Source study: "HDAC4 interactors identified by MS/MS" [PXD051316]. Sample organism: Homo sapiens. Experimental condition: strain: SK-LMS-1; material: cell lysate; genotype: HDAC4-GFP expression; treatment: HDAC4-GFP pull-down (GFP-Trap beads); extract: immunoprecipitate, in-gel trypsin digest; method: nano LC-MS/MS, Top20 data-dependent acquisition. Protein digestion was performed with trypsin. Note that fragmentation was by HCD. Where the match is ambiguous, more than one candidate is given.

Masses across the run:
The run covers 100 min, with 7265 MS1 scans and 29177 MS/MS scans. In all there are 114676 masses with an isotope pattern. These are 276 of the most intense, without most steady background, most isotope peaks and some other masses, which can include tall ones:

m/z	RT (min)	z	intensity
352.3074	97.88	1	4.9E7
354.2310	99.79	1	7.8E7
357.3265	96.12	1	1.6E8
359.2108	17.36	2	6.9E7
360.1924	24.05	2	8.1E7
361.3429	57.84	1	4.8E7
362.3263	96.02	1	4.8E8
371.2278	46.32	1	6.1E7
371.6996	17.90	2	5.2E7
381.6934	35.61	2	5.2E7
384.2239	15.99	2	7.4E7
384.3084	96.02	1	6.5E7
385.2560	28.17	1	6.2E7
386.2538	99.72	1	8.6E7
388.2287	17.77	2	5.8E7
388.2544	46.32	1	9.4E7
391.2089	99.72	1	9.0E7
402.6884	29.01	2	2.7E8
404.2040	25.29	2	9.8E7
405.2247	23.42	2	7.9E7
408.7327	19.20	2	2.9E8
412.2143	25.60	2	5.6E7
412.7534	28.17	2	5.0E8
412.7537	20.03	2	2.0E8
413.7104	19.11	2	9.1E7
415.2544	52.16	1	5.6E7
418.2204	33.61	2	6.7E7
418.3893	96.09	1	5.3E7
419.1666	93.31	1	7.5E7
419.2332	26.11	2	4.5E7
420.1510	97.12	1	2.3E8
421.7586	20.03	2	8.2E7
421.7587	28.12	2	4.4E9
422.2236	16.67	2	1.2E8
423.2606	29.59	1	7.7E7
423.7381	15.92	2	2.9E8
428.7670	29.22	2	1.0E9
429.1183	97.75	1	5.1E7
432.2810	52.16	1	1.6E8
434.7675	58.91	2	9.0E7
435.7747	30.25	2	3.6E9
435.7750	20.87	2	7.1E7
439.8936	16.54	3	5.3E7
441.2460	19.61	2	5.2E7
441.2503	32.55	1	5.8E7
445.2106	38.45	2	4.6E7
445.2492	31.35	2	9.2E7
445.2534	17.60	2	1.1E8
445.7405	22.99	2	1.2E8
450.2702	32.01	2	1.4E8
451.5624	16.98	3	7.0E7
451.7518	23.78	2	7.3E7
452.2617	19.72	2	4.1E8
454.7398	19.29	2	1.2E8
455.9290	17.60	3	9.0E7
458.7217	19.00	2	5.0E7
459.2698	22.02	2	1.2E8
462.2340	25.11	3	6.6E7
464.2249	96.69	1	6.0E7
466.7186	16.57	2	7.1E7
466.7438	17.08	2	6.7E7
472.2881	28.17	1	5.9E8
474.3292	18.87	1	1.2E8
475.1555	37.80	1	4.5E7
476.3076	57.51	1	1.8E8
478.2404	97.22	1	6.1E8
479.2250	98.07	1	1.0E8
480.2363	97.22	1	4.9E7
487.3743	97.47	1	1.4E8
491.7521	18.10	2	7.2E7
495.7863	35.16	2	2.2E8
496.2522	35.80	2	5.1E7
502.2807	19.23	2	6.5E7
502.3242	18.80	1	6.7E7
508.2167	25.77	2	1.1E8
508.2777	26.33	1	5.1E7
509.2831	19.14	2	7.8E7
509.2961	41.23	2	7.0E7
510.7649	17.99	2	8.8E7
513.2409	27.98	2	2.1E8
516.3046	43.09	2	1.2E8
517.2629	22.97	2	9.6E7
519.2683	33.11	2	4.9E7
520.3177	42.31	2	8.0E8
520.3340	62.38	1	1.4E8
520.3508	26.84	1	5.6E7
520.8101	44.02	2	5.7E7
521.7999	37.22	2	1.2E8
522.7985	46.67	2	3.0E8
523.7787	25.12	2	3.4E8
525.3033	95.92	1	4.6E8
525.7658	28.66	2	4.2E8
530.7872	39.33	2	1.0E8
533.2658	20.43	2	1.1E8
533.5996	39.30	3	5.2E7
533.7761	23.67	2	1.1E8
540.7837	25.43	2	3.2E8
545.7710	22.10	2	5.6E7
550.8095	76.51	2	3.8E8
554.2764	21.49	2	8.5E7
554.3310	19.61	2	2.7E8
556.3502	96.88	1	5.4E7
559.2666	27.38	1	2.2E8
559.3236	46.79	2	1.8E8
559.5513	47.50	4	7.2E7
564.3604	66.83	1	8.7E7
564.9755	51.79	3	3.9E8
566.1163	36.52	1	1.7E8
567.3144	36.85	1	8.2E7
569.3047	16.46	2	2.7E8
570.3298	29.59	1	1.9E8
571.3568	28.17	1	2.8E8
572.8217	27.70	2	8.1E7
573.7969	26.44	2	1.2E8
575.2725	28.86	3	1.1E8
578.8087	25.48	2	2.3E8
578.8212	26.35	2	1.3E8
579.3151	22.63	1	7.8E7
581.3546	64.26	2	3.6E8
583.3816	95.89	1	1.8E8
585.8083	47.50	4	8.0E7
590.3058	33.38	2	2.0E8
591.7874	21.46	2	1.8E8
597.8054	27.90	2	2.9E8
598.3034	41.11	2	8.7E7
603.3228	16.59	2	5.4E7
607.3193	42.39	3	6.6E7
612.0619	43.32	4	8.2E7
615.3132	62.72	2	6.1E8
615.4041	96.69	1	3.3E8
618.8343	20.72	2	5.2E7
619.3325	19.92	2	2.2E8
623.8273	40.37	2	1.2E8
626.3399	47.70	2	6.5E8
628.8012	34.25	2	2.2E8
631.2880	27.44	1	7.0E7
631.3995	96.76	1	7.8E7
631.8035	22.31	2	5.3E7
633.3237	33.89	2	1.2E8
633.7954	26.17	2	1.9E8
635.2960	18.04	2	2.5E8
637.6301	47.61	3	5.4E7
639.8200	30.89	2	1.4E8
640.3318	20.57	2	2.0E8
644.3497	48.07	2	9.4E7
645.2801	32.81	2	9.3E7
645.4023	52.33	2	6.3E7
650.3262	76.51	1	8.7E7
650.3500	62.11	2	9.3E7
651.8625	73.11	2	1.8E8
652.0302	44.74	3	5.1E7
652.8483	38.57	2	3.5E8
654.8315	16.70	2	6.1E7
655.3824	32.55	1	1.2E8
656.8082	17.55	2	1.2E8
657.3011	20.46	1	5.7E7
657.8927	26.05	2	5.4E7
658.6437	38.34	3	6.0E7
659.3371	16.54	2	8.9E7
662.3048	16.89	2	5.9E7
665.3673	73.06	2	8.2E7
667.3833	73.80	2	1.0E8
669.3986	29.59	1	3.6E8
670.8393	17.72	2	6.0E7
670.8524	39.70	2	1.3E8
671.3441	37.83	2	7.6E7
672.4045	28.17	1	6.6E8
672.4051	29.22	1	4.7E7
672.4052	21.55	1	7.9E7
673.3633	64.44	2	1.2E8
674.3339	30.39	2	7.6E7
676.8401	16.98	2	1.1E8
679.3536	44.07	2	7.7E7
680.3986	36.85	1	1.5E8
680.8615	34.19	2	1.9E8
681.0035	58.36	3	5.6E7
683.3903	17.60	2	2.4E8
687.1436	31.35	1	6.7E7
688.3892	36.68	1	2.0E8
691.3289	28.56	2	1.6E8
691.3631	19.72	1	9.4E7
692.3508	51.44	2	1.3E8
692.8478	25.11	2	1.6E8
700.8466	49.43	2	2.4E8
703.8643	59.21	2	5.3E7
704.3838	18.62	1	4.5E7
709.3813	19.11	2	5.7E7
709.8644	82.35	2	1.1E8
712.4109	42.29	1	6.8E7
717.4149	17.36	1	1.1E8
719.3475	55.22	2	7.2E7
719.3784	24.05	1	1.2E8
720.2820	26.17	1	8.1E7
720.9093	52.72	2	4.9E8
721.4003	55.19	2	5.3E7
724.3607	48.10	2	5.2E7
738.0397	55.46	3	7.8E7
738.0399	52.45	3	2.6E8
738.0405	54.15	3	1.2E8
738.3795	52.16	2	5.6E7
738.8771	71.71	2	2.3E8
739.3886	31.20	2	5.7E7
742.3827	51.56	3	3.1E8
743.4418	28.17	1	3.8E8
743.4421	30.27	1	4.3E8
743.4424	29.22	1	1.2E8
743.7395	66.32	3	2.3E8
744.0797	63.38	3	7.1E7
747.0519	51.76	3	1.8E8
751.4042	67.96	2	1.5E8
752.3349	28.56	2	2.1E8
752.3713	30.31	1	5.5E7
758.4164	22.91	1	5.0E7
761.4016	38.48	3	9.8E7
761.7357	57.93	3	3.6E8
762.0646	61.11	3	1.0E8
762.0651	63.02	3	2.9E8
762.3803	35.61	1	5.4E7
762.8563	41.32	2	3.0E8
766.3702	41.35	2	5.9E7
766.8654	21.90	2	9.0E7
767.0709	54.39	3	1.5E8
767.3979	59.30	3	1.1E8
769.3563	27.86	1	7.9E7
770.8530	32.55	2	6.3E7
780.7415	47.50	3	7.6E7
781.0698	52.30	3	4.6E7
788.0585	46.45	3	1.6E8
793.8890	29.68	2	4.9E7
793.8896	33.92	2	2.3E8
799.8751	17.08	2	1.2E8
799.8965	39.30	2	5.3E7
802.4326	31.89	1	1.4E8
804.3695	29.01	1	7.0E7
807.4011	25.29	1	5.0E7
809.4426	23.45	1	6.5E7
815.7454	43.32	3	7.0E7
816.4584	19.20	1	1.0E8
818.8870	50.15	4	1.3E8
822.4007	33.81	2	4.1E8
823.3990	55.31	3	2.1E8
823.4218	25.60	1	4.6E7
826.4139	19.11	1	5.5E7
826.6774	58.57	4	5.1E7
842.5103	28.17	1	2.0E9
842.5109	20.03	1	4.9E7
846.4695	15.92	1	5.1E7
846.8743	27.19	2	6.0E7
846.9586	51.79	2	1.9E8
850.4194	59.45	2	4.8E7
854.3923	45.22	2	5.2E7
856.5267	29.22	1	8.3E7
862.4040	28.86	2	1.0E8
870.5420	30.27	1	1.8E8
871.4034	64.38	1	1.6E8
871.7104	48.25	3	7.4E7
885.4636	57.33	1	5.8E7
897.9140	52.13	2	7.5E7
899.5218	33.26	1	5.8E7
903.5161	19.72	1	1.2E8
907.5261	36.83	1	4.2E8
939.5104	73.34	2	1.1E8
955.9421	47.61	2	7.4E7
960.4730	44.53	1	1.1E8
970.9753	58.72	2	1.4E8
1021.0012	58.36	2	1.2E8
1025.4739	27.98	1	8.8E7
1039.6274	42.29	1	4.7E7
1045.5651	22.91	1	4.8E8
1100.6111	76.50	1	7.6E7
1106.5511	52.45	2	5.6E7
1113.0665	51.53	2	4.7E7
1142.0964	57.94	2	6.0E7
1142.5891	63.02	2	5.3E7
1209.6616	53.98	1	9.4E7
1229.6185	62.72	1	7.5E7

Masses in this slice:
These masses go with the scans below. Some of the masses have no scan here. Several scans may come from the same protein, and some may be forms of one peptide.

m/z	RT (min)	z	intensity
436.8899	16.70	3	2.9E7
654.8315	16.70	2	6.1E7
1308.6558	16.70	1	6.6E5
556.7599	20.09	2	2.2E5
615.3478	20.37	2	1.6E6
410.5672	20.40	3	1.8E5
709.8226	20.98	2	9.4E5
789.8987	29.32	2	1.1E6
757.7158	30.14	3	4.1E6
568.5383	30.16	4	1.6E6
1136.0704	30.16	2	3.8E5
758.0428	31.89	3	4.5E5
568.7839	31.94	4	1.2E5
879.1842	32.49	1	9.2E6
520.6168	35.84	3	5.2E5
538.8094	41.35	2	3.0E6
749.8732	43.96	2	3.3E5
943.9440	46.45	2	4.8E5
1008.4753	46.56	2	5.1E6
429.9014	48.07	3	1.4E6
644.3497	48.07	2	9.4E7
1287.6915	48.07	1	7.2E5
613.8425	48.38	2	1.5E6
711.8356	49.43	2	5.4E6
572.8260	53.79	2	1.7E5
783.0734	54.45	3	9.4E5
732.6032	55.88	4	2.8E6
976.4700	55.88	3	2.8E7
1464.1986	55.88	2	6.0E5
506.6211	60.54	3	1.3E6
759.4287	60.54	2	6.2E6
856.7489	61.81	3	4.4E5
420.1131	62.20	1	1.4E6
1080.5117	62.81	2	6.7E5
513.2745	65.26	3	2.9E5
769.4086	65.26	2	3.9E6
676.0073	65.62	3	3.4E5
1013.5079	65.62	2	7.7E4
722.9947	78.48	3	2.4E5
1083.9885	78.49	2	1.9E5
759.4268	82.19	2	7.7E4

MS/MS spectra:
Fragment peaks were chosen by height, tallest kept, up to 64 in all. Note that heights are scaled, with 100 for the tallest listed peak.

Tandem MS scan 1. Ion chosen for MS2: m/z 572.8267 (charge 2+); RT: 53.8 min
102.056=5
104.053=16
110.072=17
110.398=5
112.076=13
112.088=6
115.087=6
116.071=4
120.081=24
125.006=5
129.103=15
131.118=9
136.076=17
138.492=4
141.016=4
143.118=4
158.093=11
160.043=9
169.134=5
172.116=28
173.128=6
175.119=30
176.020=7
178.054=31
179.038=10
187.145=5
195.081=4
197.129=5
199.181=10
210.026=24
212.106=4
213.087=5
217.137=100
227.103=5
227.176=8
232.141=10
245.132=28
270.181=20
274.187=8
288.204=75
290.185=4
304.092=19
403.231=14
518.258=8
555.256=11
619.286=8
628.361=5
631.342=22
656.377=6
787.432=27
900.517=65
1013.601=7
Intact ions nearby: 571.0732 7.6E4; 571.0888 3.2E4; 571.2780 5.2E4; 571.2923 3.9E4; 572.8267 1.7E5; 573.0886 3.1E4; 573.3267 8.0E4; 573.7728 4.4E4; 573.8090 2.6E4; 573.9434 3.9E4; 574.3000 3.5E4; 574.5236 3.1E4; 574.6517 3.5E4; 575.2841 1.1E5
Proposed sequence: MILK[+27.9949]IDDIR
Confidence: 90%
Protein: T-complex protein 1 subunit epsilon (CCT5, P48643)
What each peak is:
104.053,imm M
112.088,imm R-NH3
158.093,y1-NH3
175.119,y1
199.181,int(IL-CO)
217.137,a2
227.176,int(IL)
245.132,b2
270.181,int(LK[+27.9949])
288.204,y2
403.231,y3
518.258,y4
631.342,y5
787.432,y6
900.517,y7
1013.601,y8

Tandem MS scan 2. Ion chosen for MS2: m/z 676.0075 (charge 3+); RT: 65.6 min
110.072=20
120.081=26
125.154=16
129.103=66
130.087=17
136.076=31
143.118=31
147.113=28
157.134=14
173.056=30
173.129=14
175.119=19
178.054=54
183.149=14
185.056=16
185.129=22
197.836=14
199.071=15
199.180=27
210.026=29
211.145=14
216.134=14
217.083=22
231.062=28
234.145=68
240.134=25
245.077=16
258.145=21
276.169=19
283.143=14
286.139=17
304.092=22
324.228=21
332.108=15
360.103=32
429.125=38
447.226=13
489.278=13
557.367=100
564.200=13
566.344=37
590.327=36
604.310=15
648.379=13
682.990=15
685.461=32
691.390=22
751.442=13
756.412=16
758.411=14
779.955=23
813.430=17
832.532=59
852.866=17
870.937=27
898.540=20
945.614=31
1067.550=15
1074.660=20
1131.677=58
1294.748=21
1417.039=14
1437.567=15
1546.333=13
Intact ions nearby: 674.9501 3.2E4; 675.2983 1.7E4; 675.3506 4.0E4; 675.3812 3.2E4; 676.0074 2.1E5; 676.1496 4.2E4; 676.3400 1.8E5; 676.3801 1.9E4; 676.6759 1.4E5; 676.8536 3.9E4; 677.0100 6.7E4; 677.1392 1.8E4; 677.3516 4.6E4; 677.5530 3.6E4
Proposed sequence: DGIDDESYGQ[+0.9840]IFKPIISK
Confidence: 98%
Protein: Histone deacetylase 2 (HDAC2, Q92769)
What each peak is:
120.081,imm F
129.103,y1-H2O
130.087,y1-NH3
136.076,imm Y
147.113,y1
173.056,b2
183.149,int(PI-CO)
199.071,int(ES-H2O)
211.145,int(PI)
216.134,y2-H2O
217.083,int(ES)
231.062,int(DD)
234.145,y2
245.077,int(DE)
258.145,a3
276.169,int(FK)
286.139,b3
324.228,int(PII)
332.108,int(DES)
360.103,int(DDE)
447.226,int(GQ[+0.9840]IF)
557.367,y5
566.344,y10++
685.461,y6
691.390,y12++
813.430,y14++
832.532,y7
870.937,y15++
945.614,y8
1074.660,y9
1131.677,y10
1294.748,y11

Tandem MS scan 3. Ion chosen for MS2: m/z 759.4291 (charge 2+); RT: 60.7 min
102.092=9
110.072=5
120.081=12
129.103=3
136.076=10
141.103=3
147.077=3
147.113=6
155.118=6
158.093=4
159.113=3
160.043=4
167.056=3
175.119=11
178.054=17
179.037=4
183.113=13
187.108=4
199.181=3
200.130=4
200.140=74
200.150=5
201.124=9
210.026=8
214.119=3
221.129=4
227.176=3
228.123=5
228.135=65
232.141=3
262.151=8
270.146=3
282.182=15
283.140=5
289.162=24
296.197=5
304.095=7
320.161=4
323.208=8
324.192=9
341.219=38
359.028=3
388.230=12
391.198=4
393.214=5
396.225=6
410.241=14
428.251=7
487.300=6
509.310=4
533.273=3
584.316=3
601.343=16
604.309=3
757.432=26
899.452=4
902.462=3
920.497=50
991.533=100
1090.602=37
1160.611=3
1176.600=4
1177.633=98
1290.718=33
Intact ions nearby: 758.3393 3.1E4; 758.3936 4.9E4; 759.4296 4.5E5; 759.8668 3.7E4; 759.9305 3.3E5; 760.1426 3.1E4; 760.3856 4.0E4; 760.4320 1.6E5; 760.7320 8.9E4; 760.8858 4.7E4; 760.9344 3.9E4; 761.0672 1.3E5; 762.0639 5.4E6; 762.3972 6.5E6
Proposed sequence: NLLSVAYK[+27.9949]NVVGGR
Confidence: 90%
Protein: 14-3-3 protein theta (YWHAQ, P27348)
What each peak is:
136.076,imm Y
158.093,y1-NH3
159.113,int(SV-CO)
175.119,y1
183.113,int(LS-H2O)
187.108,int(SV)
199.181,int(LL-CO)
200.140,a2
201.124,int(LS)
214.119,int(NV)
227.176,int(LL)
228.135,b2
232.141,y2
289.162,y3
320.161,int(YK[+27.9949])
323.208,b3-H2O
324.192,b3-NH3
341.219,b3
388.230,y4
391.198,int(AYK[+27.9949])
410.241,b4-H2O
428.251,b4
487.300,y5
509.310,b5-H2O
533.273,int(YK[+27.9949]NV)
584.316,y6-NH3
601.343,y6
757.432,y7
920.497,y8
991.533,y9
1090.602,y10
1160.611,y11-NH3
1177.633,y11
1290.718,y12

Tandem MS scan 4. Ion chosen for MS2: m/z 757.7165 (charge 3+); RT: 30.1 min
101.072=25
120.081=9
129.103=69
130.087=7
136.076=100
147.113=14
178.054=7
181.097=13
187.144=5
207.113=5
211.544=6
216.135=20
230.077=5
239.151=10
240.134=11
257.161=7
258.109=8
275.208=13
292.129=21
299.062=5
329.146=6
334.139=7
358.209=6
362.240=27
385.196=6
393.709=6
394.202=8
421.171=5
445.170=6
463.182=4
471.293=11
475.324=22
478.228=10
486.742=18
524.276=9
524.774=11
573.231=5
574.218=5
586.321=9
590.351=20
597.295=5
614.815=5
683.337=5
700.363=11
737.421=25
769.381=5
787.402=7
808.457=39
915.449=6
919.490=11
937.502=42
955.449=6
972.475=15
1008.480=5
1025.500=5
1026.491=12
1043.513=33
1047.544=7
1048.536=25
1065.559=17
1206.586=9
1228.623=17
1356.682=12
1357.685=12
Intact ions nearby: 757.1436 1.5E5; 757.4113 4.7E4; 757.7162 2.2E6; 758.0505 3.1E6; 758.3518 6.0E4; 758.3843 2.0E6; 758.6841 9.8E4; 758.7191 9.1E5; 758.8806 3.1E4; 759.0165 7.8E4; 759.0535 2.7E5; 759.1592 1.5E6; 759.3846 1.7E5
Proposed sequence: KQTIDNSQGAYQEAFDISKK
Confidence: 99%
Protein: 14-3-3 protein theta (YWHAQ, P27348)
What each peak is:
101.072,imm Q
120.081,b2-H2O++
129.103,y1-H2O
130.087,y1-NH3
136.076,imm Y
147.113,y1
216.135,int(SK)
230.077,int(DN)
239.151,b2-H2O
240.134,b2-NH3
257.161,b2
258.109,int(QE)
275.208,y2
292.129,int(YQ)
329.146,int(QEA)
334.139,int(AFD)
358.209,b3
362.240,y3
385.196,b7-H2O++
394.202,b7++
421.171,int(YQE)
445.170,int(DNSQ)
463.182,int(EAFD)
471.293,b4
475.324,y4
478.228,b9-NH3++
486.742,b9++
524.276,y9-H2O++
524.774,y9-NH3++
586.321,b5
590.351,y5
614.815,y10++
683.337,b6-NH3
700.363,b6
737.421,y6
769.381,b7-H2O
787.402,b7
808.457,y7
915.449,b8
919.490,y8-H2O
937.502,y8
955.449,b17++
972.475,b9
1025.500,b10-H2O
1026.491,b10-NH3
1043.513,b10
1047.544,y9-H2O
1048.536,y9-NH3
1065.559,y9
1206.586,b11
1228.623,y10
1356.682,y12
1357.685,y12 13C

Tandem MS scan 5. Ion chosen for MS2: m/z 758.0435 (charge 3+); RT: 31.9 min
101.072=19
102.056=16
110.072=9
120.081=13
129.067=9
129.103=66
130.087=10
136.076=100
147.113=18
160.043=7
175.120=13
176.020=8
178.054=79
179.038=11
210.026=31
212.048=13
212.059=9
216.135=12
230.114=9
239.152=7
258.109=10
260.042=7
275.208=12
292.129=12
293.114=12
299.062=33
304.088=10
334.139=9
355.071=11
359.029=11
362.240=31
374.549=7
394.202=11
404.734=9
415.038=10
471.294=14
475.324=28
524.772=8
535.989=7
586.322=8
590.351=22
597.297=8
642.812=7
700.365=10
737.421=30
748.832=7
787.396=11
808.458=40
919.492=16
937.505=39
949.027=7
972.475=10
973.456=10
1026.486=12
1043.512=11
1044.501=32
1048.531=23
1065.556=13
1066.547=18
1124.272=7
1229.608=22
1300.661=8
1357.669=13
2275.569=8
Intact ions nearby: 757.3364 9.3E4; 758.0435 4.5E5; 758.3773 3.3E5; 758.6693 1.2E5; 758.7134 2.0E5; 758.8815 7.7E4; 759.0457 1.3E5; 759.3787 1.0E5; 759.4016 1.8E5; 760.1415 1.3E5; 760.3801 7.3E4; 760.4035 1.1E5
Against scan 4, this peptide measures about 0.98 Da heavier. Shared peaks include that scan's y1, y2, y3, y4, y5, y6, y7 and y8. Shifted by that mass: that scan's y9 to 1066.547, y10 to 1229.608, y12 to 1357.669.
Proposed sequence: KQTIDNSQGAYQ[+0.9840]EAFDISKK
Confidence: 95%
Protein: 14-3-3 protein theta (YWHAQ, P27348)
What each peak is:
101.072,imm Q
102.056,imm E
120.081,imm F
129.067,int(GA)
129.103,y1-H2O
130.087,y1-NH3
136.076,imm Y
147.113,y1
216.135,int(SK)
230.114,int(QT)
239.152,b2-H2O
275.208,y2
292.129,int(GAY)
293.114,int(YQ[+0.9840])
334.139,int(AFD)
362.240,y3
394.202,b7++
404.734,y7++
471.294,b4
475.324,y4
524.772,y9-H2O++
586.322,b5
590.351,y5
700.365,b6
737.421,y6
787.396,b7
808.458,y7
919.492,y8-H2O
937.505,y8
972.475,b9
1026.486,b10-NH3
1043.512,b10
1048.531,y9-H2O
1066.547,y9
1229.608,y10
1357.669,y12

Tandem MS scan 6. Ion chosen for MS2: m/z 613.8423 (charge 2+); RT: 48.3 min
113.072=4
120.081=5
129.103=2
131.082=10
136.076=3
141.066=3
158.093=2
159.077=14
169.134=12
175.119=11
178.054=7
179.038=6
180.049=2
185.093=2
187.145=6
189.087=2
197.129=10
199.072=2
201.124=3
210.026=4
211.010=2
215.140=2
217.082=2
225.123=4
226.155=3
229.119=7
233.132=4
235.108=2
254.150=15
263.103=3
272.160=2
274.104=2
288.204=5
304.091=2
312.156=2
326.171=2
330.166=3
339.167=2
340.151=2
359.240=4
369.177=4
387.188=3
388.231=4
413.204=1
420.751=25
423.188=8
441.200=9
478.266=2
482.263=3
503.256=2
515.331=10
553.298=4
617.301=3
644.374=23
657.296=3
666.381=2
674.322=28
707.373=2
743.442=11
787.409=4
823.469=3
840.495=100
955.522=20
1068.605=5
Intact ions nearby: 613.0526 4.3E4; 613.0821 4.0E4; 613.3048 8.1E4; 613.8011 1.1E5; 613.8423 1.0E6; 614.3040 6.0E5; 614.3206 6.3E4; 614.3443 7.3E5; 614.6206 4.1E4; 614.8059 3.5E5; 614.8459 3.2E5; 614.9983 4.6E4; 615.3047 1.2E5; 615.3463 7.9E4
Proposed sequence: GTLDPVEK[+27.9949]ALR
Confidence: 90%
Protein: Heat shock cognate 71 kDa protein (HSPA8, P11142)
What each peak is:
131.082,a2
141.066,b2-H2O
158.093,y1-NH3
159.077,b2
169.134,int(PV-CO)
175.119,y1
187.145,int(TL-CO)
197.129,int(PV)
201.124,int(LD-CO)
215.140,int(TL)
229.119,int(LD)
254.150,b3-H2O
272.160,b3
288.204,y2
312.156,int(DPV)
326.171,int(LDP)
330.166,int(TLD)
359.240,y3
369.177,b4-H2O
387.188,b4
420.751,y7++
441.200,int(DPVE)
478.266,y8++
482.263,int(PVEK[+27.9949])
515.331,y4
553.298,int(PVEK[+27.9949]A)
644.374,y5
666.381,int(PVEK[+27.9949]AL)
743.442,y6
823.469,y7-NH3
840.495,y7
955.522,y8
1068.605,y9

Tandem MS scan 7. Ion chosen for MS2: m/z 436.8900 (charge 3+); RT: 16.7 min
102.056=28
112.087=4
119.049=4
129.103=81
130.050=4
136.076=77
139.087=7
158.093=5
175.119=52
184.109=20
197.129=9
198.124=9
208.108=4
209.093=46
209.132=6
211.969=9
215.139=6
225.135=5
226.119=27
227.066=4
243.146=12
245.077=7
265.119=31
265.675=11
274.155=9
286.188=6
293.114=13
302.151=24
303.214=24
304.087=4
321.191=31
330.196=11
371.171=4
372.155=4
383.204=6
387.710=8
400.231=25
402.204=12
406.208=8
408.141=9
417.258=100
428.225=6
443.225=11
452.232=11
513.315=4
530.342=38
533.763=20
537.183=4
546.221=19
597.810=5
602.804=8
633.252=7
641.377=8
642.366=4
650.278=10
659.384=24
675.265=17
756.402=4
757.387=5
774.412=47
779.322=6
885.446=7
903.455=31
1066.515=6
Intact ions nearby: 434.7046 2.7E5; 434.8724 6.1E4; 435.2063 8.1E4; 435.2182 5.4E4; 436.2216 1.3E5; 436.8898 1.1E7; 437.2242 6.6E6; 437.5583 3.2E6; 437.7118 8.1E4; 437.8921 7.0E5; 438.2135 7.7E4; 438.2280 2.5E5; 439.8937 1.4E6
Proposed sequence: NKYEDEINKR
Confidence: 99%
Protein: Keratin, type II cytoskeletal 1 (KRT1, P04264) (or a close relative), a common contaminant
What each peak is:
102.056,imm E
112.087,imm R-NH3
136.076,imm Y
158.093,y1-NH3
175.119,y1
209.132,y3++
225.135,b2-H2O
226.119,b2-NH3
227.066,int(ED-H2O)
243.146,b2
245.077,int(ED)
265.119,int(YE-CO)
265.675,y4++
286.188,y2-NH3
293.114,int(YE)
303.214,y2
321.191,y5-H2O++
330.196,y5++
387.710,y6++
400.231,y3-NH3
406.208,b3
408.141,int(YED)
417.258,y3
443.225,y7-H2O++
452.232,y7++
513.315,y4-NH3
530.342,y4
533.763,y8++
537.183,int(YEDE)
597.810,y9++
633.252,b5-NH3
641.377,y5-H2O
650.278,b5
659.384,y5
756.402,y6-H2O
757.387,y6-NH3
774.412,y6
779.322,b6
885.446,y7-H2O
903.455,y7
1066.515,y8

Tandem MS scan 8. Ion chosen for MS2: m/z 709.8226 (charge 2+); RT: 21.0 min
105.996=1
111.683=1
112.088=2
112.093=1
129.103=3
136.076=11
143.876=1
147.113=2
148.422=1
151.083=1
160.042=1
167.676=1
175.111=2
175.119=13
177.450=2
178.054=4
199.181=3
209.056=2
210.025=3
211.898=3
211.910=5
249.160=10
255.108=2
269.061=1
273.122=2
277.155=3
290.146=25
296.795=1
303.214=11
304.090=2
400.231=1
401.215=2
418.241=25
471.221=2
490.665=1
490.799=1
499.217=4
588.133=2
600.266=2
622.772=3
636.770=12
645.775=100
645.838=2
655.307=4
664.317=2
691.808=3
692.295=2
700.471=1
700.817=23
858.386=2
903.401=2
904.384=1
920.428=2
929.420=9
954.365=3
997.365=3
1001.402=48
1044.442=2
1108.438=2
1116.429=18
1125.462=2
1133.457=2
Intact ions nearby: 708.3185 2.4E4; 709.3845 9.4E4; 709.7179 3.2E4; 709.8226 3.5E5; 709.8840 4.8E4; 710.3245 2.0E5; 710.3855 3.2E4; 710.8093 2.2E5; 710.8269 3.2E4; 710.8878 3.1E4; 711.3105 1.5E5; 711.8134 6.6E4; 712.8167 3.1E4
Proposed sequence: YLAEVAC[+57.0215]GDDRK + a sodium ion in place of a proton (+21.982 Da) (site open)
Confidence: 35%
Protein: 14-3-3 protein theta (YWHAQ, P27348), if the peptide is right
What each peak is:
112.088,imm R-NH3
129.103,y1-H2O
136.076,imm Y
147.113,y1
249.160,a2
277.155,b2
303.214,y2
400.231,y3-H2O
401.215,y3-NH3
418.241,y3
471.221,a4
499.217,b4
636.770,b11++
700.817,prec-H2O++
903.401,y8-NH3
920.428,y8
1001.402,b9
1116.429,b10
1125.462,y10-NH3

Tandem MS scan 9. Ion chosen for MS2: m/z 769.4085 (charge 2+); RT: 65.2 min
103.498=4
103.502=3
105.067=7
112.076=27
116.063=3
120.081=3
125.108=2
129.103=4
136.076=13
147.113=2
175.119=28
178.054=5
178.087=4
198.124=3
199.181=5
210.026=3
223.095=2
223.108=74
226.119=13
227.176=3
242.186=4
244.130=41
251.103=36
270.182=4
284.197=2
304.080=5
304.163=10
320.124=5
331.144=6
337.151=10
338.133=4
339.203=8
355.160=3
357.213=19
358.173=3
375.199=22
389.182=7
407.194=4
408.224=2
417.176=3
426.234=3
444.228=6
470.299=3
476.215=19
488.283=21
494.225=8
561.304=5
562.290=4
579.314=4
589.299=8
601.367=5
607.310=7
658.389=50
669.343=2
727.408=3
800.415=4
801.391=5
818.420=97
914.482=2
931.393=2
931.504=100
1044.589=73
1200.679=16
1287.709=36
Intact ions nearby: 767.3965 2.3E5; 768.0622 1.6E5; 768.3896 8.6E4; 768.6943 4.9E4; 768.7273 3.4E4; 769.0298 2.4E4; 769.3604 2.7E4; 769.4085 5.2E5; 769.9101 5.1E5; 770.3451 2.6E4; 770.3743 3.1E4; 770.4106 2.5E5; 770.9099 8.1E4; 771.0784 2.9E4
Proposed sequence: SYSK[+27.9949]LLC[+57.0215]GLLAER
Confidence: 90%
Protein: Macrophage migration inhibitory factor (MIF, P14174)
What each peak is:
136.076,imm Y
175.119,y1
199.181,int(LL-CO)
223.108,a2
226.119,int(SK[+27.9949]-H2O)
227.176,int(LL)
242.186,int(K[+27.9949]L-CO)
244.130,int(SK[+27.9949])
251.103,b2
270.182,int(K[+27.9949]L)
284.197,int(GLL)
304.163,y2
320.124,b3-H2O
331.144,int(LC[+57.0215]G)
338.133,b3
339.203,int(SK[+27.9949]L-H2O)
357.213,int(SK[+27.9949]L)
358.173,y3-NH3
375.199,y3
389.182,int(YSK[+27.9949]-H2O)
407.194,int(YSK[+27.9949])
444.228,int(LLC[+57.0215]G)
470.299,int(SK[+27.9949]LL)
476.215,b4-H2O
488.283,y4
494.225,b4
579.314,a5
589.299,b5-H2O
601.367,y5
607.310,b5
658.389,y6
800.415,y7-H2O
801.391,y7-NH3
818.420,y7
914.482,y8-NH3
931.504,y8
1044.589,y9
1200.679,y10
1287.709,y11

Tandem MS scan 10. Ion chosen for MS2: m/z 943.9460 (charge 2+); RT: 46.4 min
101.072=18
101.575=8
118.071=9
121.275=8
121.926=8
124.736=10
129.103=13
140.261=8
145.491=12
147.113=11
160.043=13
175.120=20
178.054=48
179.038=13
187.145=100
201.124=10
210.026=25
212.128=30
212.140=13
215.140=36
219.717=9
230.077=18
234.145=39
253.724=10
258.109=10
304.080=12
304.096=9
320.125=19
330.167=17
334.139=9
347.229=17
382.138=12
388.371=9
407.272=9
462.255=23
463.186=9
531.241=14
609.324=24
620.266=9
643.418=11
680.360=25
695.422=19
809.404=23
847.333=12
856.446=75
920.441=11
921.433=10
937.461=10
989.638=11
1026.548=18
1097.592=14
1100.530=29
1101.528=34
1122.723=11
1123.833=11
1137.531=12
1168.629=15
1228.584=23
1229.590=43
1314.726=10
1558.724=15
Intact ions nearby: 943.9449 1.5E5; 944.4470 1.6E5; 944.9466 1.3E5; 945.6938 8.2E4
Proposed sequence: TIDNSQGAYQEAFDISK
Confidence: 99%
Protein: 14-3-3 protein theta (YWHAQ, P27348)
What each peak is:
101.072,imm Q
129.103,y1-H2O
147.113,y1
187.145,a2
215.140,b2
234.145,y2
330.167,b3
334.139,int(AFD)
347.229,y3
462.255,y4
463.186,int(EAFD)
531.241,b5
609.324,y5
680.360,y6
809.404,y7
920.441,y8-NH3
937.461,y8
1100.530,y9
1101.528,y9 13C
1228.584,y11

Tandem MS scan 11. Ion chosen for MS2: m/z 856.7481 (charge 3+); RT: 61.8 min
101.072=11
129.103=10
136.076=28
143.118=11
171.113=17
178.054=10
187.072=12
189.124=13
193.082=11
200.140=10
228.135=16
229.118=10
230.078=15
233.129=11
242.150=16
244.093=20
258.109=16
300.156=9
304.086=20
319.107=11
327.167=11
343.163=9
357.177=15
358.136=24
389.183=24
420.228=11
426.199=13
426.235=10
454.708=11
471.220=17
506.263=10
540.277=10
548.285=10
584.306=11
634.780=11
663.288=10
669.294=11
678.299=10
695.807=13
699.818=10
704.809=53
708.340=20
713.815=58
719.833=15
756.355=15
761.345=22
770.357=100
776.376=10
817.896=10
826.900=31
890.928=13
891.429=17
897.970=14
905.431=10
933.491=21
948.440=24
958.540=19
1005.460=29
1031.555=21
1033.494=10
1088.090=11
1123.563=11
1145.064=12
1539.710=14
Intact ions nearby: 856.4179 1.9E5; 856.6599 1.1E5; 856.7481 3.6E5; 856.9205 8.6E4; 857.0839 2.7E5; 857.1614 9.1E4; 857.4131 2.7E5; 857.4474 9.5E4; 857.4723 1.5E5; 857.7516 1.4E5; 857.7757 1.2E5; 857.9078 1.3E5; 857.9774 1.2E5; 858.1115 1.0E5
Proposed sequence: TPGAVNAC[+57.0215]HLSC[+57.0215]SALLQDNIADAVA
Confidence: 99%
Protein: Lysozyme C (LYZ, P61626)
What each peak is:
101.072,imm Q
171.113,a2
187.072,int(AD)
189.124,y2
228.135,a3
230.078,int(DN)
242.150,y3-H2O
244.093,int(QD)
258.109,int(ADA)
300.156,int(IAD)
319.107,int(C[+57.0215]SA)
327.167,b4
343.163,int(DNI)
357.177,y4-H2O
358.136,int(QDN)
426.235,b5
454.708,b9++
471.220,int(LQDN)
540.277,b6
634.780,b12++
669.294,b13-H2O++
678.299,b13++
704.809,b14-H2O++
713.815,b14++
761.345,b15-H2O++
770.357,b15++
817.896,b16-H2O++
826.900,b16++
890.928,b17++
891.429,b17++ 13C
948.440,b18++
1005.460,b19++
1539.710,b15

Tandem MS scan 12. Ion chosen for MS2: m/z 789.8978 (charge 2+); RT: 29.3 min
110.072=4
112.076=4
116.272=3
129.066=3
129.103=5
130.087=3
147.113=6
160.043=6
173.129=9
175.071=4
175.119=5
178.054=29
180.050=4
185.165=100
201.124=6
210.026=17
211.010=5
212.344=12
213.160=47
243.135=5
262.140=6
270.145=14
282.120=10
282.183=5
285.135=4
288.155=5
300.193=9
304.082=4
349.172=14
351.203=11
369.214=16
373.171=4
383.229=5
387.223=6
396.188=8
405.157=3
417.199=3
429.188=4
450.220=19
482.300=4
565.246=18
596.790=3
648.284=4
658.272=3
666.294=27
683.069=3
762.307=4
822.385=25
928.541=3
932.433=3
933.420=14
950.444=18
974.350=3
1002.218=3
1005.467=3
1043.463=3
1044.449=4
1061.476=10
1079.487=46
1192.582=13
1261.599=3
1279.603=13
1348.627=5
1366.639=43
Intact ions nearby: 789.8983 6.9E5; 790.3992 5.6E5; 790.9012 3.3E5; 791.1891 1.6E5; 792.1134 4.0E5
Proposed sequence: VISSIEQK[+27.9949]TDTSDK
Confidence: 90%
Protein: 14-3-3 protein theta (YWHAQ, P27348)
What each peak is:
129.103,y1-H2O
130.087,y1-NH3
147.113,y1
173.129,int(IS-CO)
175.071,int(SS)
185.165,a2
201.124,int(IS)
213.160,b2
243.135,int(IE)
262.140,y2
270.145,int(ISS-H2O)
282.183,b3-H2O
288.155,int(ISS)
300.193,b3
349.172,y3
369.214,b4-H2O
373.171,int(K[+27.9949]TD)
387.223,b4
417.199,int(SSIE)
450.220,y4
482.300,b5-H2O
565.246,y5
596.790,y10++
648.284,y6-H2O
666.294,y6
822.385,y7
932.433,y8-H2O
933.420,y8-NH3
950.444,y8
1061.476,y9-H2O
1079.487,y9
1192.582,y10
1261.599,y11-H2O
1279.603,y11
1348.627,y12-H2O
1366.639,y12

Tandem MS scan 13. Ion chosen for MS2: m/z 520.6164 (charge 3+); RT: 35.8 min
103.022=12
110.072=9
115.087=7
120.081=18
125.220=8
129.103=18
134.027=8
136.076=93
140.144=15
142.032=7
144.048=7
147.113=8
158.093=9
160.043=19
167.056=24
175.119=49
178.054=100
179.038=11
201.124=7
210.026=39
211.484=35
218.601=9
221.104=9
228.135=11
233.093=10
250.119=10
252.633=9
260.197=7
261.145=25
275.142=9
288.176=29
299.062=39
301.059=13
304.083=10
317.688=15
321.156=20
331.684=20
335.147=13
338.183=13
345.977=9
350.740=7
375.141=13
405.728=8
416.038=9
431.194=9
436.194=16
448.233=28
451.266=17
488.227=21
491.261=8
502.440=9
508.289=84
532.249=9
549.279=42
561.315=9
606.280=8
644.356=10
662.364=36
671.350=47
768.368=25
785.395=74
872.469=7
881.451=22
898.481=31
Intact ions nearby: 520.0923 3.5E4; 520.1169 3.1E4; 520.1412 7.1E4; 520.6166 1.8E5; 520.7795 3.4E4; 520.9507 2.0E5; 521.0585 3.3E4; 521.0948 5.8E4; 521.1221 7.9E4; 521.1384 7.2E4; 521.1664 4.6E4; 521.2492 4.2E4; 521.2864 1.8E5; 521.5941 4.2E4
Proposed sequence: ASFRSLNLQAE[-18.0106]SVR
Confidence: 20%
Other possibilities: ASFRSLNLQAES[-18.0106]VR 15%
Protein: Tyrosine-protein phosphatase non-receptor type 13 (PTPN13, Q12923), if the peptide is right
What each peak is under the best match:
120.081,imm F
158.093,y1-NH3
175.119,y1
275.142,b5++
331.684,b6++
532.249,b5-NH3
549.279,b5
644.356,b6-H2O
662.364,b6
671.350,y6
872.469,b8-NH3
881.451,y8-NH3
898.481,y8

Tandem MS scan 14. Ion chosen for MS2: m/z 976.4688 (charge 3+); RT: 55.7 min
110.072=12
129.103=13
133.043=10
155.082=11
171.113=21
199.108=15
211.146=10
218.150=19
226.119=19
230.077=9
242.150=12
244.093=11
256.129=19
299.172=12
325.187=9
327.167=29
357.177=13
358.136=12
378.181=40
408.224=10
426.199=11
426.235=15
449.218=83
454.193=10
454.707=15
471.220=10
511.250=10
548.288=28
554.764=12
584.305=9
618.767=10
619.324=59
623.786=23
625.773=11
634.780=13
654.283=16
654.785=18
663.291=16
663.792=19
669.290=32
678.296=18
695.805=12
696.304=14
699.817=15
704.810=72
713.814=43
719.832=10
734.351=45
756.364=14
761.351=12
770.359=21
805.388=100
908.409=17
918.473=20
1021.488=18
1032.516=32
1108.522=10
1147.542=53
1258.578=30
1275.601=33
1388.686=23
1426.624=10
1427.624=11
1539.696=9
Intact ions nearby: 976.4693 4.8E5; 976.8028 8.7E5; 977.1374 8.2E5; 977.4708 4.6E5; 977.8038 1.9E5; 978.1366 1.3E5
Against scan 11, this peptide measures about 359.16 Da heavier. Recurring here: scan 11's b4, b5, b9++, b12++, b13++, b14++, b15 and b15++. Moved by the same mass: scan 11's y2 to 548.288 (y5 here).
Proposed sequence: TPGAVNAC[+57.0215]HLSC[+57.0215]SALLQDNIADAVAC[+57.0215]AK
Confidence: 99%
Protein: Lysozyme C (LYZ, P61626)
What each peak is:
110.072,imm H
129.103,y1-H2O
133.043,imm C(cam)
155.082,int(PG)
171.113,a2
199.108,b2
218.150,y2
226.119,int(PGA)
230.077,int(DN)
242.150,int(LQ)
244.093,int(QD)
256.129,b3
299.172,a4
325.187,int(PGAV)
327.167,b4
357.177,int(LQD)
358.136,int(QDN)
378.181,y3
408.224,b5-H2O
426.235,b5
449.218,y4
454.707,b9++
471.220,int(LQDN)
511.250,b10++
548.288,y5
554.764,b11++
619.324,y6
625.773,b12-H2O++
634.780,b12++
669.290,b13-H2O++
678.296,b13++
704.810,b14-H2O++
713.814,b14++
734.351,y7
761.351,b15-H2O++
770.359,b15++
805.388,y8
908.409,b9
918.473,y9
1021.488,b10
1032.516,y10
1108.522,b11
1147.542,y11
1258.578,y12-NH3
1275.601,y12
1388.686,y13
1426.624,b14
1427.624,b14 13C
1539.696,b15

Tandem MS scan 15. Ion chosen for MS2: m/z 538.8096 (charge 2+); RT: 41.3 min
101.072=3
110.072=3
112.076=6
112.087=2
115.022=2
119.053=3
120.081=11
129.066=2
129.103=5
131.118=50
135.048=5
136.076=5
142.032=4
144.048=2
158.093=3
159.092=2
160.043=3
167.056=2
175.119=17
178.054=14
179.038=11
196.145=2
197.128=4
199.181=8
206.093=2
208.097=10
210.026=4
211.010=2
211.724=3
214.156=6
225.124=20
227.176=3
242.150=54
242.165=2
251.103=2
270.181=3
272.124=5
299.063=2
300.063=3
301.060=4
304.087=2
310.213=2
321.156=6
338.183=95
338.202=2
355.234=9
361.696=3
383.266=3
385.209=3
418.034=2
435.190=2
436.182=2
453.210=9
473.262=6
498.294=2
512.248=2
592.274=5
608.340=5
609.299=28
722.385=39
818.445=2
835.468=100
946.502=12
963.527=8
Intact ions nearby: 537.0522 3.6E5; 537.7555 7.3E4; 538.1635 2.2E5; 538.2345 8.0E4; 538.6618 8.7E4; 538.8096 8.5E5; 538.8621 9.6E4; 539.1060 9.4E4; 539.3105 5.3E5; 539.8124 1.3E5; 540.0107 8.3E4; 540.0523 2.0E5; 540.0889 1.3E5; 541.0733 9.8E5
Proposed sequence: LQLIK[+27.9949]DYR
Confidence: 90%
Protein: 14-3-3 protein theta (YWHAQ, P27348)
What each peak is:
101.072,imm Q
112.087,imm R-NH3
136.076,imm Y
158.093,y1-NH3
175.119,y1
199.181,int(LI-CO)
214.156,a2
225.124,b2-NH3
227.176,int(LI)
242.150,b2
270.181,int(IK[+27.9949])
272.124,int(K[+27.9949]D)
321.156,y2-NH3
338.183,y2
355.234,b3
361.696,y5++
383.266,int(LIK[+27.9949])
385.209,int(IK[+27.9949]D)
435.190,int(K[+27.9949]DY)
436.182,y3-NH3
453.210,y3
473.262,y7-H2O++
498.294,int(LIK[+27.9949]D)
592.274,y4-NH3
609.299,y4
722.385,y5
818.445,y6-NH3
835.468,y6
946.502,y7-NH3
963.527,y7

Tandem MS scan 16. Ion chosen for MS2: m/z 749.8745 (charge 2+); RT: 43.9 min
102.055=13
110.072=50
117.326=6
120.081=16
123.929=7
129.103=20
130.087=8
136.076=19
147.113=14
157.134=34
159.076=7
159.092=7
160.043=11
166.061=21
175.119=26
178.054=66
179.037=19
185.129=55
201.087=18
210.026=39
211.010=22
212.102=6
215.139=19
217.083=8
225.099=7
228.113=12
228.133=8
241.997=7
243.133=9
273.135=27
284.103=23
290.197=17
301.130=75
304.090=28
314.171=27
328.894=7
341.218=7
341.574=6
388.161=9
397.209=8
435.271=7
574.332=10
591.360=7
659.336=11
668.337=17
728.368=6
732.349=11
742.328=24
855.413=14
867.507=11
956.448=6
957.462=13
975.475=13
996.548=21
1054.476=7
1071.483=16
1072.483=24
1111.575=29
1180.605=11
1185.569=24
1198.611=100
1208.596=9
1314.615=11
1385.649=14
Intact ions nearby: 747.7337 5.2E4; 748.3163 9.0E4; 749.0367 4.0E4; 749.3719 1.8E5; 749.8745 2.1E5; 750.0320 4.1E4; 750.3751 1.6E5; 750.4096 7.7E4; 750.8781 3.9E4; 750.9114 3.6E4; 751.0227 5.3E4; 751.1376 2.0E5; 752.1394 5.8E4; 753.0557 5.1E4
Proposed sequence: YHSDEYIK[+27.9949]FLR
Confidence: 90%
Protein: Histone deacetylase 2 (HDAC2, Q92769)
What each peak is:
102.055,imm E
110.072,imm H
120.081,imm F
136.076,imm Y
175.119,y1
273.135,a2
301.130,b2
388.161,b3
435.271,y3
574.332,y4-NH3
591.360,y4
659.336,y10-H2O++
668.337,y10++
867.507,y6
996.548,y7
1111.575,y8
1180.605,y9-H2O
1198.611,y9

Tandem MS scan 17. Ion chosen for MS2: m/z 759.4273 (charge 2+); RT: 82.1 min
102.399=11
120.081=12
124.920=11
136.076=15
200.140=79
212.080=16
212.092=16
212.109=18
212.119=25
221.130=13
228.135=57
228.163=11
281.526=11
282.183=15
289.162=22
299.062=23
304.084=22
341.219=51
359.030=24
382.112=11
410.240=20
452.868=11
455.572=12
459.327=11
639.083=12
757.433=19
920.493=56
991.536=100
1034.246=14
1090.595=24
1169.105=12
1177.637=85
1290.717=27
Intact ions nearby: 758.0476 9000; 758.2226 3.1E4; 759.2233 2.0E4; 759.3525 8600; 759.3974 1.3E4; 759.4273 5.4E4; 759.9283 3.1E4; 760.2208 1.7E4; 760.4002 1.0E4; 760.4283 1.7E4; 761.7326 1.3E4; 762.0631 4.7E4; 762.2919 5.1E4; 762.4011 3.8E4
The same precursor as scan 3, but 21 min later. Recurring here: scan 3's b3, y3, y7, y8, y9, y10, y11 and y12.
Proposed sequence: NLLSVAYK[+27.9949]NVVGGR
Confidence: 85%
Protein: 14-3-3 protein theta (YWHAQ, P27348)
What each peak is:
136.076,imm Y
200.140,a2
228.135,b2
289.162,y3
341.219,b3
410.240,b4-H2O
757.433,y7
920.493,y8
991.536,y9
1090.595,y10
1177.637,y11
1290.717,y12

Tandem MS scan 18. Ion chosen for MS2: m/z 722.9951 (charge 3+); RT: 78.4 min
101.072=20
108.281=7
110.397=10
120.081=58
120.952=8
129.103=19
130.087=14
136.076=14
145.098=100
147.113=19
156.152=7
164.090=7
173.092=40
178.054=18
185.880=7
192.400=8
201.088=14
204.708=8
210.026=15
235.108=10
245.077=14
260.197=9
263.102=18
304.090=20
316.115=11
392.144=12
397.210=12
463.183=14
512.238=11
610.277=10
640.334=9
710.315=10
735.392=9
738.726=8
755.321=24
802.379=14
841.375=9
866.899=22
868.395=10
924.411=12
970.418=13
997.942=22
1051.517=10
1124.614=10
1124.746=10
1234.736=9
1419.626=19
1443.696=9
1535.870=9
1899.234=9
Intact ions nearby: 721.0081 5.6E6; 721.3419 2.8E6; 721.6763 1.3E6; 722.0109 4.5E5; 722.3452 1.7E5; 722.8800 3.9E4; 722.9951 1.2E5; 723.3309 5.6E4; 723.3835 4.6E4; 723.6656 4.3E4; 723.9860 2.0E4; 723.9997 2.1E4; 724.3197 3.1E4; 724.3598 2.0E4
Proposed sequence: TAFDEAIAELDTLNEDSYK plus a sodium ion in place of a proton (+21.982 Da), site not determined
Confidence: 90%
Protein: 14-3-3 protein theta (YWHAQ, P27348)
What each peak is:
120.081,imm F
129.103,y1-H2O
130.087,y1-NH3
136.076,imm Y
145.098,a2
147.113,y1
173.092,b2
201.088,int(EA)
235.108,int(FD-CO)
245.077,int(DE)
263.102,int(FD)
316.115,int(DEA)
392.144,int(FDE)
397.210,y3
463.183,int(AFDE)
512.238,y4
610.277,y10++
710.315,y12++
755.321,y6
802.379,y14++
866.899,y15++
924.411,y16++
997.942,y17++
1419.626,y12

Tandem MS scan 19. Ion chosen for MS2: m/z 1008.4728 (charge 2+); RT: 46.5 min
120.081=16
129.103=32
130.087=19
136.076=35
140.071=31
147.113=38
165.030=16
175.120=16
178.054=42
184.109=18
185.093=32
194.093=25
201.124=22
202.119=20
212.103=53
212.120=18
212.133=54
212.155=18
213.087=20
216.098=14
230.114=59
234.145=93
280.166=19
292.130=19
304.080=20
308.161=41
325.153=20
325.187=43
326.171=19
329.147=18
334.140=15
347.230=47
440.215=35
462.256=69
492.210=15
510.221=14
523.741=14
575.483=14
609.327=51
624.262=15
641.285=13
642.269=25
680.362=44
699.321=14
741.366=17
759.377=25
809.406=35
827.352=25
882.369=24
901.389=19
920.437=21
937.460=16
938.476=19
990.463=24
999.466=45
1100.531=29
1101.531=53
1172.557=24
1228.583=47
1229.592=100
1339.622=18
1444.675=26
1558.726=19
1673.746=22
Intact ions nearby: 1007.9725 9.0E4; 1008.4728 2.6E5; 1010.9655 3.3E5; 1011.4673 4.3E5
Proposed sequence: QTIDNSQGAYQEAFDISK picked at isotope +1
Confidence: 75%
Other possibilities: QTIDNSQ[+0.9840]GAYQEAFDISK 10%
Protein: 14-3-3 protein theta (YWHAQ, P27348)
What each peak is under the best match:
120.081,imm F
129.103,y1-H2O
130.087,y1-NH3
136.076,imm Y
147.113,y1
201.124,int(IS)
202.119,a2
212.103,b2-H2O
213.087,b2-NH3
216.098,int(SQ)
230.114,b2
234.145,y2
292.130,int(YQ)
325.187,b3-H2O
326.171,b3-NH3
329.147,int(QEA)
334.140,int(AFD)
347.230,y3
440.215,b4-H2O
462.256,y4
492.210,int(AYQE)
609.327,y5
641.285,b6-H2O
642.269,b6-NH3
680.362,y6
809.406,y7
827.352,b8-NH3
920.437,y8-NH3
937.460,y8
999.466,prec-NH3++
1100.531,y9
1101.531,y9 13C
1228.583,y11
1229.592,y11 13C
1339.622,y12-NH3

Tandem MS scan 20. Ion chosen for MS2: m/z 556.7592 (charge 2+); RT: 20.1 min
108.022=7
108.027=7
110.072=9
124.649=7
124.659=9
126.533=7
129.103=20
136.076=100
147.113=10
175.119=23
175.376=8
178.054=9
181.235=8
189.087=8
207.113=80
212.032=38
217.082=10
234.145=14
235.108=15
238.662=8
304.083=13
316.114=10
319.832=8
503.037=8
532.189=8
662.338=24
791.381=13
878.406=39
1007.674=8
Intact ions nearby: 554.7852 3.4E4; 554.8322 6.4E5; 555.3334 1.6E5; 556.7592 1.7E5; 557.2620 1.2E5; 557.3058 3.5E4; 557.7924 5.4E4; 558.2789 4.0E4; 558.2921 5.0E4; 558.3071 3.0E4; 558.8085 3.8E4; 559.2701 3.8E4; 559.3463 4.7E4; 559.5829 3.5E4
Proposed sequence: no confident match

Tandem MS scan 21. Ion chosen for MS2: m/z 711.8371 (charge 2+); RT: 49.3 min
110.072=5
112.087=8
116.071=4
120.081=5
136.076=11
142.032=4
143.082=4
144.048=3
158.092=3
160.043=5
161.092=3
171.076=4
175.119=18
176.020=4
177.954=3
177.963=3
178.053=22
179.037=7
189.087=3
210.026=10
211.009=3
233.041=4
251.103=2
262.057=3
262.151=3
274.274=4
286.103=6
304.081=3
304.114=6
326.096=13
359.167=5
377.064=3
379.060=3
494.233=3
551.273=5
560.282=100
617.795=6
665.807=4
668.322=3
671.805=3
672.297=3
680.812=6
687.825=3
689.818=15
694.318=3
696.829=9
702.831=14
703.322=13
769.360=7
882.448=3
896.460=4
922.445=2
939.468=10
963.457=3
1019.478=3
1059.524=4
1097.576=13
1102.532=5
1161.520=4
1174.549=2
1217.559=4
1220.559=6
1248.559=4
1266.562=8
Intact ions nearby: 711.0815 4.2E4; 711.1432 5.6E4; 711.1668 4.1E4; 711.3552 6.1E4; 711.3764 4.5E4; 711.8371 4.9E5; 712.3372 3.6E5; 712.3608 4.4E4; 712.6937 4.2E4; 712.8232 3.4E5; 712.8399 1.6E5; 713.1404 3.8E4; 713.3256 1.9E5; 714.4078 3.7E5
Proposed sequence: STDYGIFQINSR + a sodium ion in place of a proton (+21.982 Da) (site open)
Confidence: 40%
Protein: Lysozyme C (LYZ, P61626), if the peptide is right
What each peak is:
112.087,imm R-NH3
120.081,imm F
136.076,imm Y
158.092,y1-NH3
161.092,a2
171.076,b2-H2O
175.119,y1
189.087,b2
262.151,y2
326.096,b3
359.167,y3-NH3
617.795,y10++
668.322,y11++
702.831,prec-H2O++
703.322,prec-NH3++
1097.576,y9
1161.520,b10
1217.559,y10-NH3
1220.559,a11
1248.559,b11

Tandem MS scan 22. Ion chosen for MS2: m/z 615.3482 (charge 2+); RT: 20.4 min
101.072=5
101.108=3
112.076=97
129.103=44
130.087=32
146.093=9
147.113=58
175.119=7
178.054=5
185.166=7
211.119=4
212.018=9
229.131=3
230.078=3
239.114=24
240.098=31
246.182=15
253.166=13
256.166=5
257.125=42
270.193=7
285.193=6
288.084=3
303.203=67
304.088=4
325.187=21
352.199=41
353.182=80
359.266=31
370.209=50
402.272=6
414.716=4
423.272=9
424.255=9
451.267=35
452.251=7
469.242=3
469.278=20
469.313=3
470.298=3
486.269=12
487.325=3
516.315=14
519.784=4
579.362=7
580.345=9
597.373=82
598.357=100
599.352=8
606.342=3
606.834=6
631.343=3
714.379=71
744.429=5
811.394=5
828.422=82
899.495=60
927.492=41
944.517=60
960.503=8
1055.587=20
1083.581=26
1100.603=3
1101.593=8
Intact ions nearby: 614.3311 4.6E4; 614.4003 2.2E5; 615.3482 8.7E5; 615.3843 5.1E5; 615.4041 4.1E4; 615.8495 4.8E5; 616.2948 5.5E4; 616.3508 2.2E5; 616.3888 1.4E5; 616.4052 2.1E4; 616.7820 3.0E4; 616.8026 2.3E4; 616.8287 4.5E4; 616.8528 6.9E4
Proposed sequence: LRSEIDNVK[+27.9949]K
Confidence: 90%
Protein: Keratin, type II cytoskeletal 1 (KRT1, P04264) (or a close relative), a common contaminant
What each peak is:
101.108,imm K
129.103,y1-H2O
130.087,y1-NH3
147.113,y1
253.166,b2-NH3
270.193,b2
285.193,y2-H2O
303.203,y2
370.209,int(NVK[+27.9949])
402.272,y3
414.716,b7++
469.242,b4-NH3
486.269,b4
516.315,y4
599.352,b5
606.342,prec-H2O++
606.834,prec-NH3++
631.343,y5
714.379,b6
744.429,y6
811.394,b7-NH3
828.422,b7
899.495,a8
927.492,b8
960.503,y8
1055.587,a9
1083.581,b9

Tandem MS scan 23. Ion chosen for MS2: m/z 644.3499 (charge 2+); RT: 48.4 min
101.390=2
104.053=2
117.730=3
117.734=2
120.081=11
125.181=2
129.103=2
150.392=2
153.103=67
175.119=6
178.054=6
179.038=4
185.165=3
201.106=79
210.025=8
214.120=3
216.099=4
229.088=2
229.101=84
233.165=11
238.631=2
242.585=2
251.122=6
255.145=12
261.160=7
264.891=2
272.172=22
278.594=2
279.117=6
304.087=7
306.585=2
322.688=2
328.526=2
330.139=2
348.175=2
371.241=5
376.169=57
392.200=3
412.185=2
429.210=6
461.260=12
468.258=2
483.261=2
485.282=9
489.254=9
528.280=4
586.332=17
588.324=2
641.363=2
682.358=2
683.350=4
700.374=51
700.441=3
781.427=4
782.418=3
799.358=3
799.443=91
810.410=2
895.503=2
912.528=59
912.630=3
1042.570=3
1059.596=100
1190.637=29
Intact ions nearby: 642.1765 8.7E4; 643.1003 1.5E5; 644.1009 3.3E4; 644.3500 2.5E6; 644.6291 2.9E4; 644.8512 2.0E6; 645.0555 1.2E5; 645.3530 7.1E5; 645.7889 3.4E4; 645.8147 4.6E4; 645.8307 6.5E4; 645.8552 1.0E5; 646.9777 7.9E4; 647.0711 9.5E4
Proposed sequence: PMFIVNTNVPR
Confidence: 99%
Protein: Macrophage migration inhibitory factor (MIF, P14174)
What each peak is:
104.053,imm M
120.081,imm F
175.119,y1
201.106,a2
214.120,int(VN)
216.099,int(NT)
229.101,b2
233.165,int(FI-CO)
251.122,int(MF-CO)
255.145,y2-NH3
261.160,int(FI)
272.172,y2
279.117,int(MF)
330.139,int(NTN)
348.175,a3
371.241,y3
376.169,b3
392.200,int(MFI)
429.210,int(VNTN)
461.260,a4
468.258,y4-NH3
485.282,y4
489.254,b4
586.332,y5
588.324,b5
682.358,y6-H2O
683.350,y6-NH3
700.374,y6
781.427,y7-H2O
782.418,y7-NH3
799.443,y7
895.503,y8-NH3
912.528,y8
1042.570,y9-NH3
1059.596,y9
1190.637,y10

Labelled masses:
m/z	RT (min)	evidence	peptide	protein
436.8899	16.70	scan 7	NKYEDEINKR	KRT1 (or a close relative), a contaminant
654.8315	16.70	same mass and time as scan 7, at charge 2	NKYEDEINKR	KRT1 (or a close relative), a contaminant
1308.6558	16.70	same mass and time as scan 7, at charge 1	NKYEDEINKR	KRT1 (or a close relative), a contaminant
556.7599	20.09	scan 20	no label	-
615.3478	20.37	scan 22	LRSEIDNVK[+27.9949]K	KRT1 (or a close relative), a contaminant
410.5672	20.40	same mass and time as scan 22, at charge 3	LRSEIDNVK[+27.9949]K	KRT1 (or a close relative), a contaminant
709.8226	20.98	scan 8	YLAEVAC[+57.0215]GDDRK and a sodium ion in place of a proton (+21.982 Da), position not fixed by the fragments (only a guess)	YWHAQ, if the peptide is right
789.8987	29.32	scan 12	VISSIEQK[+27.9949]TDTSDK	YWHAQ
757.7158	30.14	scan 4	KQTIDNSQGAYQEAFDISKK	YWHAQ
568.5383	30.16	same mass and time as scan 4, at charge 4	KQTIDNSQGAYQEAFDISKK	YWHAQ
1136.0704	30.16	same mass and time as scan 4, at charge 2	KQTIDNSQGAYQEAFDISKK	YWHAQ
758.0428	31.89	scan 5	KQTIDNSQGAYQ[+0.9840]EAFDISKK	YWHAQ
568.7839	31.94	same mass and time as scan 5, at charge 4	KQTIDNSQGAYQ[+0.9840]EAFDISKK	YWHAQ
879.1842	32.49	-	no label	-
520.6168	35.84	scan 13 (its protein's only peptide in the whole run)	ASFRSLNLQAE[-18.0106]SVR (only a guess)	PTPN13, if the peptide is right (rests on one peptide)
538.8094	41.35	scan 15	LQLIK[+27.9949]DYR	YWHAQ
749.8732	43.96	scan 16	YHSDEYIK[+27.9949]FLR	HDAC2
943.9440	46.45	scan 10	TIDNSQGAYQEAFDISK	YWHAQ
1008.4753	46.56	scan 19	QTIDNSQGAYQEAFDISK picked at isotope +1 (modification uncertain)	YWHAQ
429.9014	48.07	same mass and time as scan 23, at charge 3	PMFIVNTNVPR	MIF
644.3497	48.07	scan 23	PMFIVNTNVPR	MIF
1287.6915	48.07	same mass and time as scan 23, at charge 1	PMFIVNTNVPR	MIF
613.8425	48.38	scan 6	GTLDPVEK[+27.9949]ALR	HSPA8
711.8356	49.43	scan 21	STDYGIFQINSR with a sodium ion in place of a proton (+21.982 Da); the site is not settled (only a guess)	LYZ, if the peptide is right
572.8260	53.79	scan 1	MILK[+27.9949]IDDIR	CCT5
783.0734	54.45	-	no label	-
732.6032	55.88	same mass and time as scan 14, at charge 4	TPGAVNAC[+57.0215]HLSC[+57.0215]SALLQDNIADAVAC[+57.0215]AK	LYZ
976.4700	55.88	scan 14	TPGAVNAC[+57.0215]HLSC[+57.0215]SALLQDNIADAVAC[+57.0215]AK	LYZ
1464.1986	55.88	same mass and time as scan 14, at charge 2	TPGAVNAC[+57.0215]HLSC[+57.0215]SALLQDNIADAVAC[+57.0215]AK	LYZ
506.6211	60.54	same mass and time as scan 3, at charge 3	NLLSVAYK[+27.9949]NVVGGR	YWHAQ
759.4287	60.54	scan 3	NLLSVAYK[+27.9949]NVVGGR	YWHAQ
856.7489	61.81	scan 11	TPGAVNAC[+57.0215]HLSC[+57.0215]SALLQDNIADAVA	LYZ
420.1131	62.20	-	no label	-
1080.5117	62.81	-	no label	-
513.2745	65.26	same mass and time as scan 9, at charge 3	SYSK[+27.9949]LLC[+57.0215]GLLAER	MIF
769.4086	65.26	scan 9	SYSK[+27.9949]LLC[+57.0215]GLLAER	MIF
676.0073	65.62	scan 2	DGIDDESYGQ[+0.9840]IFKPIISK	HDAC2
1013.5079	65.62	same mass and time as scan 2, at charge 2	DGIDDESYGQ[+0.9840]IFKPIISK	HDAC2
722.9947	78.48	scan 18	TAFDEAIAELDTLNEDSYK with a sodium ion in place of a proton (+21.982 Da) (unlocalised)	YWHAQ
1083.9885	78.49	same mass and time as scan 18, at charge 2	TAFDEAIAELDTLNEDSYK plus a sodium ion in place of a proton (+21.982 Da), site not determined	YWHAQ
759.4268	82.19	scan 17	NLLSVAYK[+27.9949]NVVGGR	YWHAQ

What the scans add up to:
- Scans 2 and 16: 2 peptides of Histone deacetylase 2 (HDAC2, Q92769). These scans cover residues 68-78 and 231-248 of its 488 residues.
- Scans 3, 4, 5, 10, 12, 15, 17, 18 and 19: 7 peptides of 14-3-3 protein theta (YWHAQ, P27348). These scans cover residues 42-55, 61-74, 76-83, 139-158 and 194-212 of its 245 residues. Scan 8 may belong here too.
- Scans 7 and 22: 2 peptides of Keratin, type II cytoskeletal 1 (KRT1, P04264), a common contaminant. These scans cover residues 268-277 and 408-417 of its 644 residues. 1 of the peptides could also come from a close relative.
- Scans 9 and 23: 2 peptides of Macrophage migration inhibitory factor (MIF, P14174). These scans cover residues 2-12 and 75-87 of its 115 residues.
- Scans 11 and 14: 2 peptides of Lysozyme C (LYZ, P61626). These scans cover residues 88-115 of its 148 residues. Scan 21 may belong here too.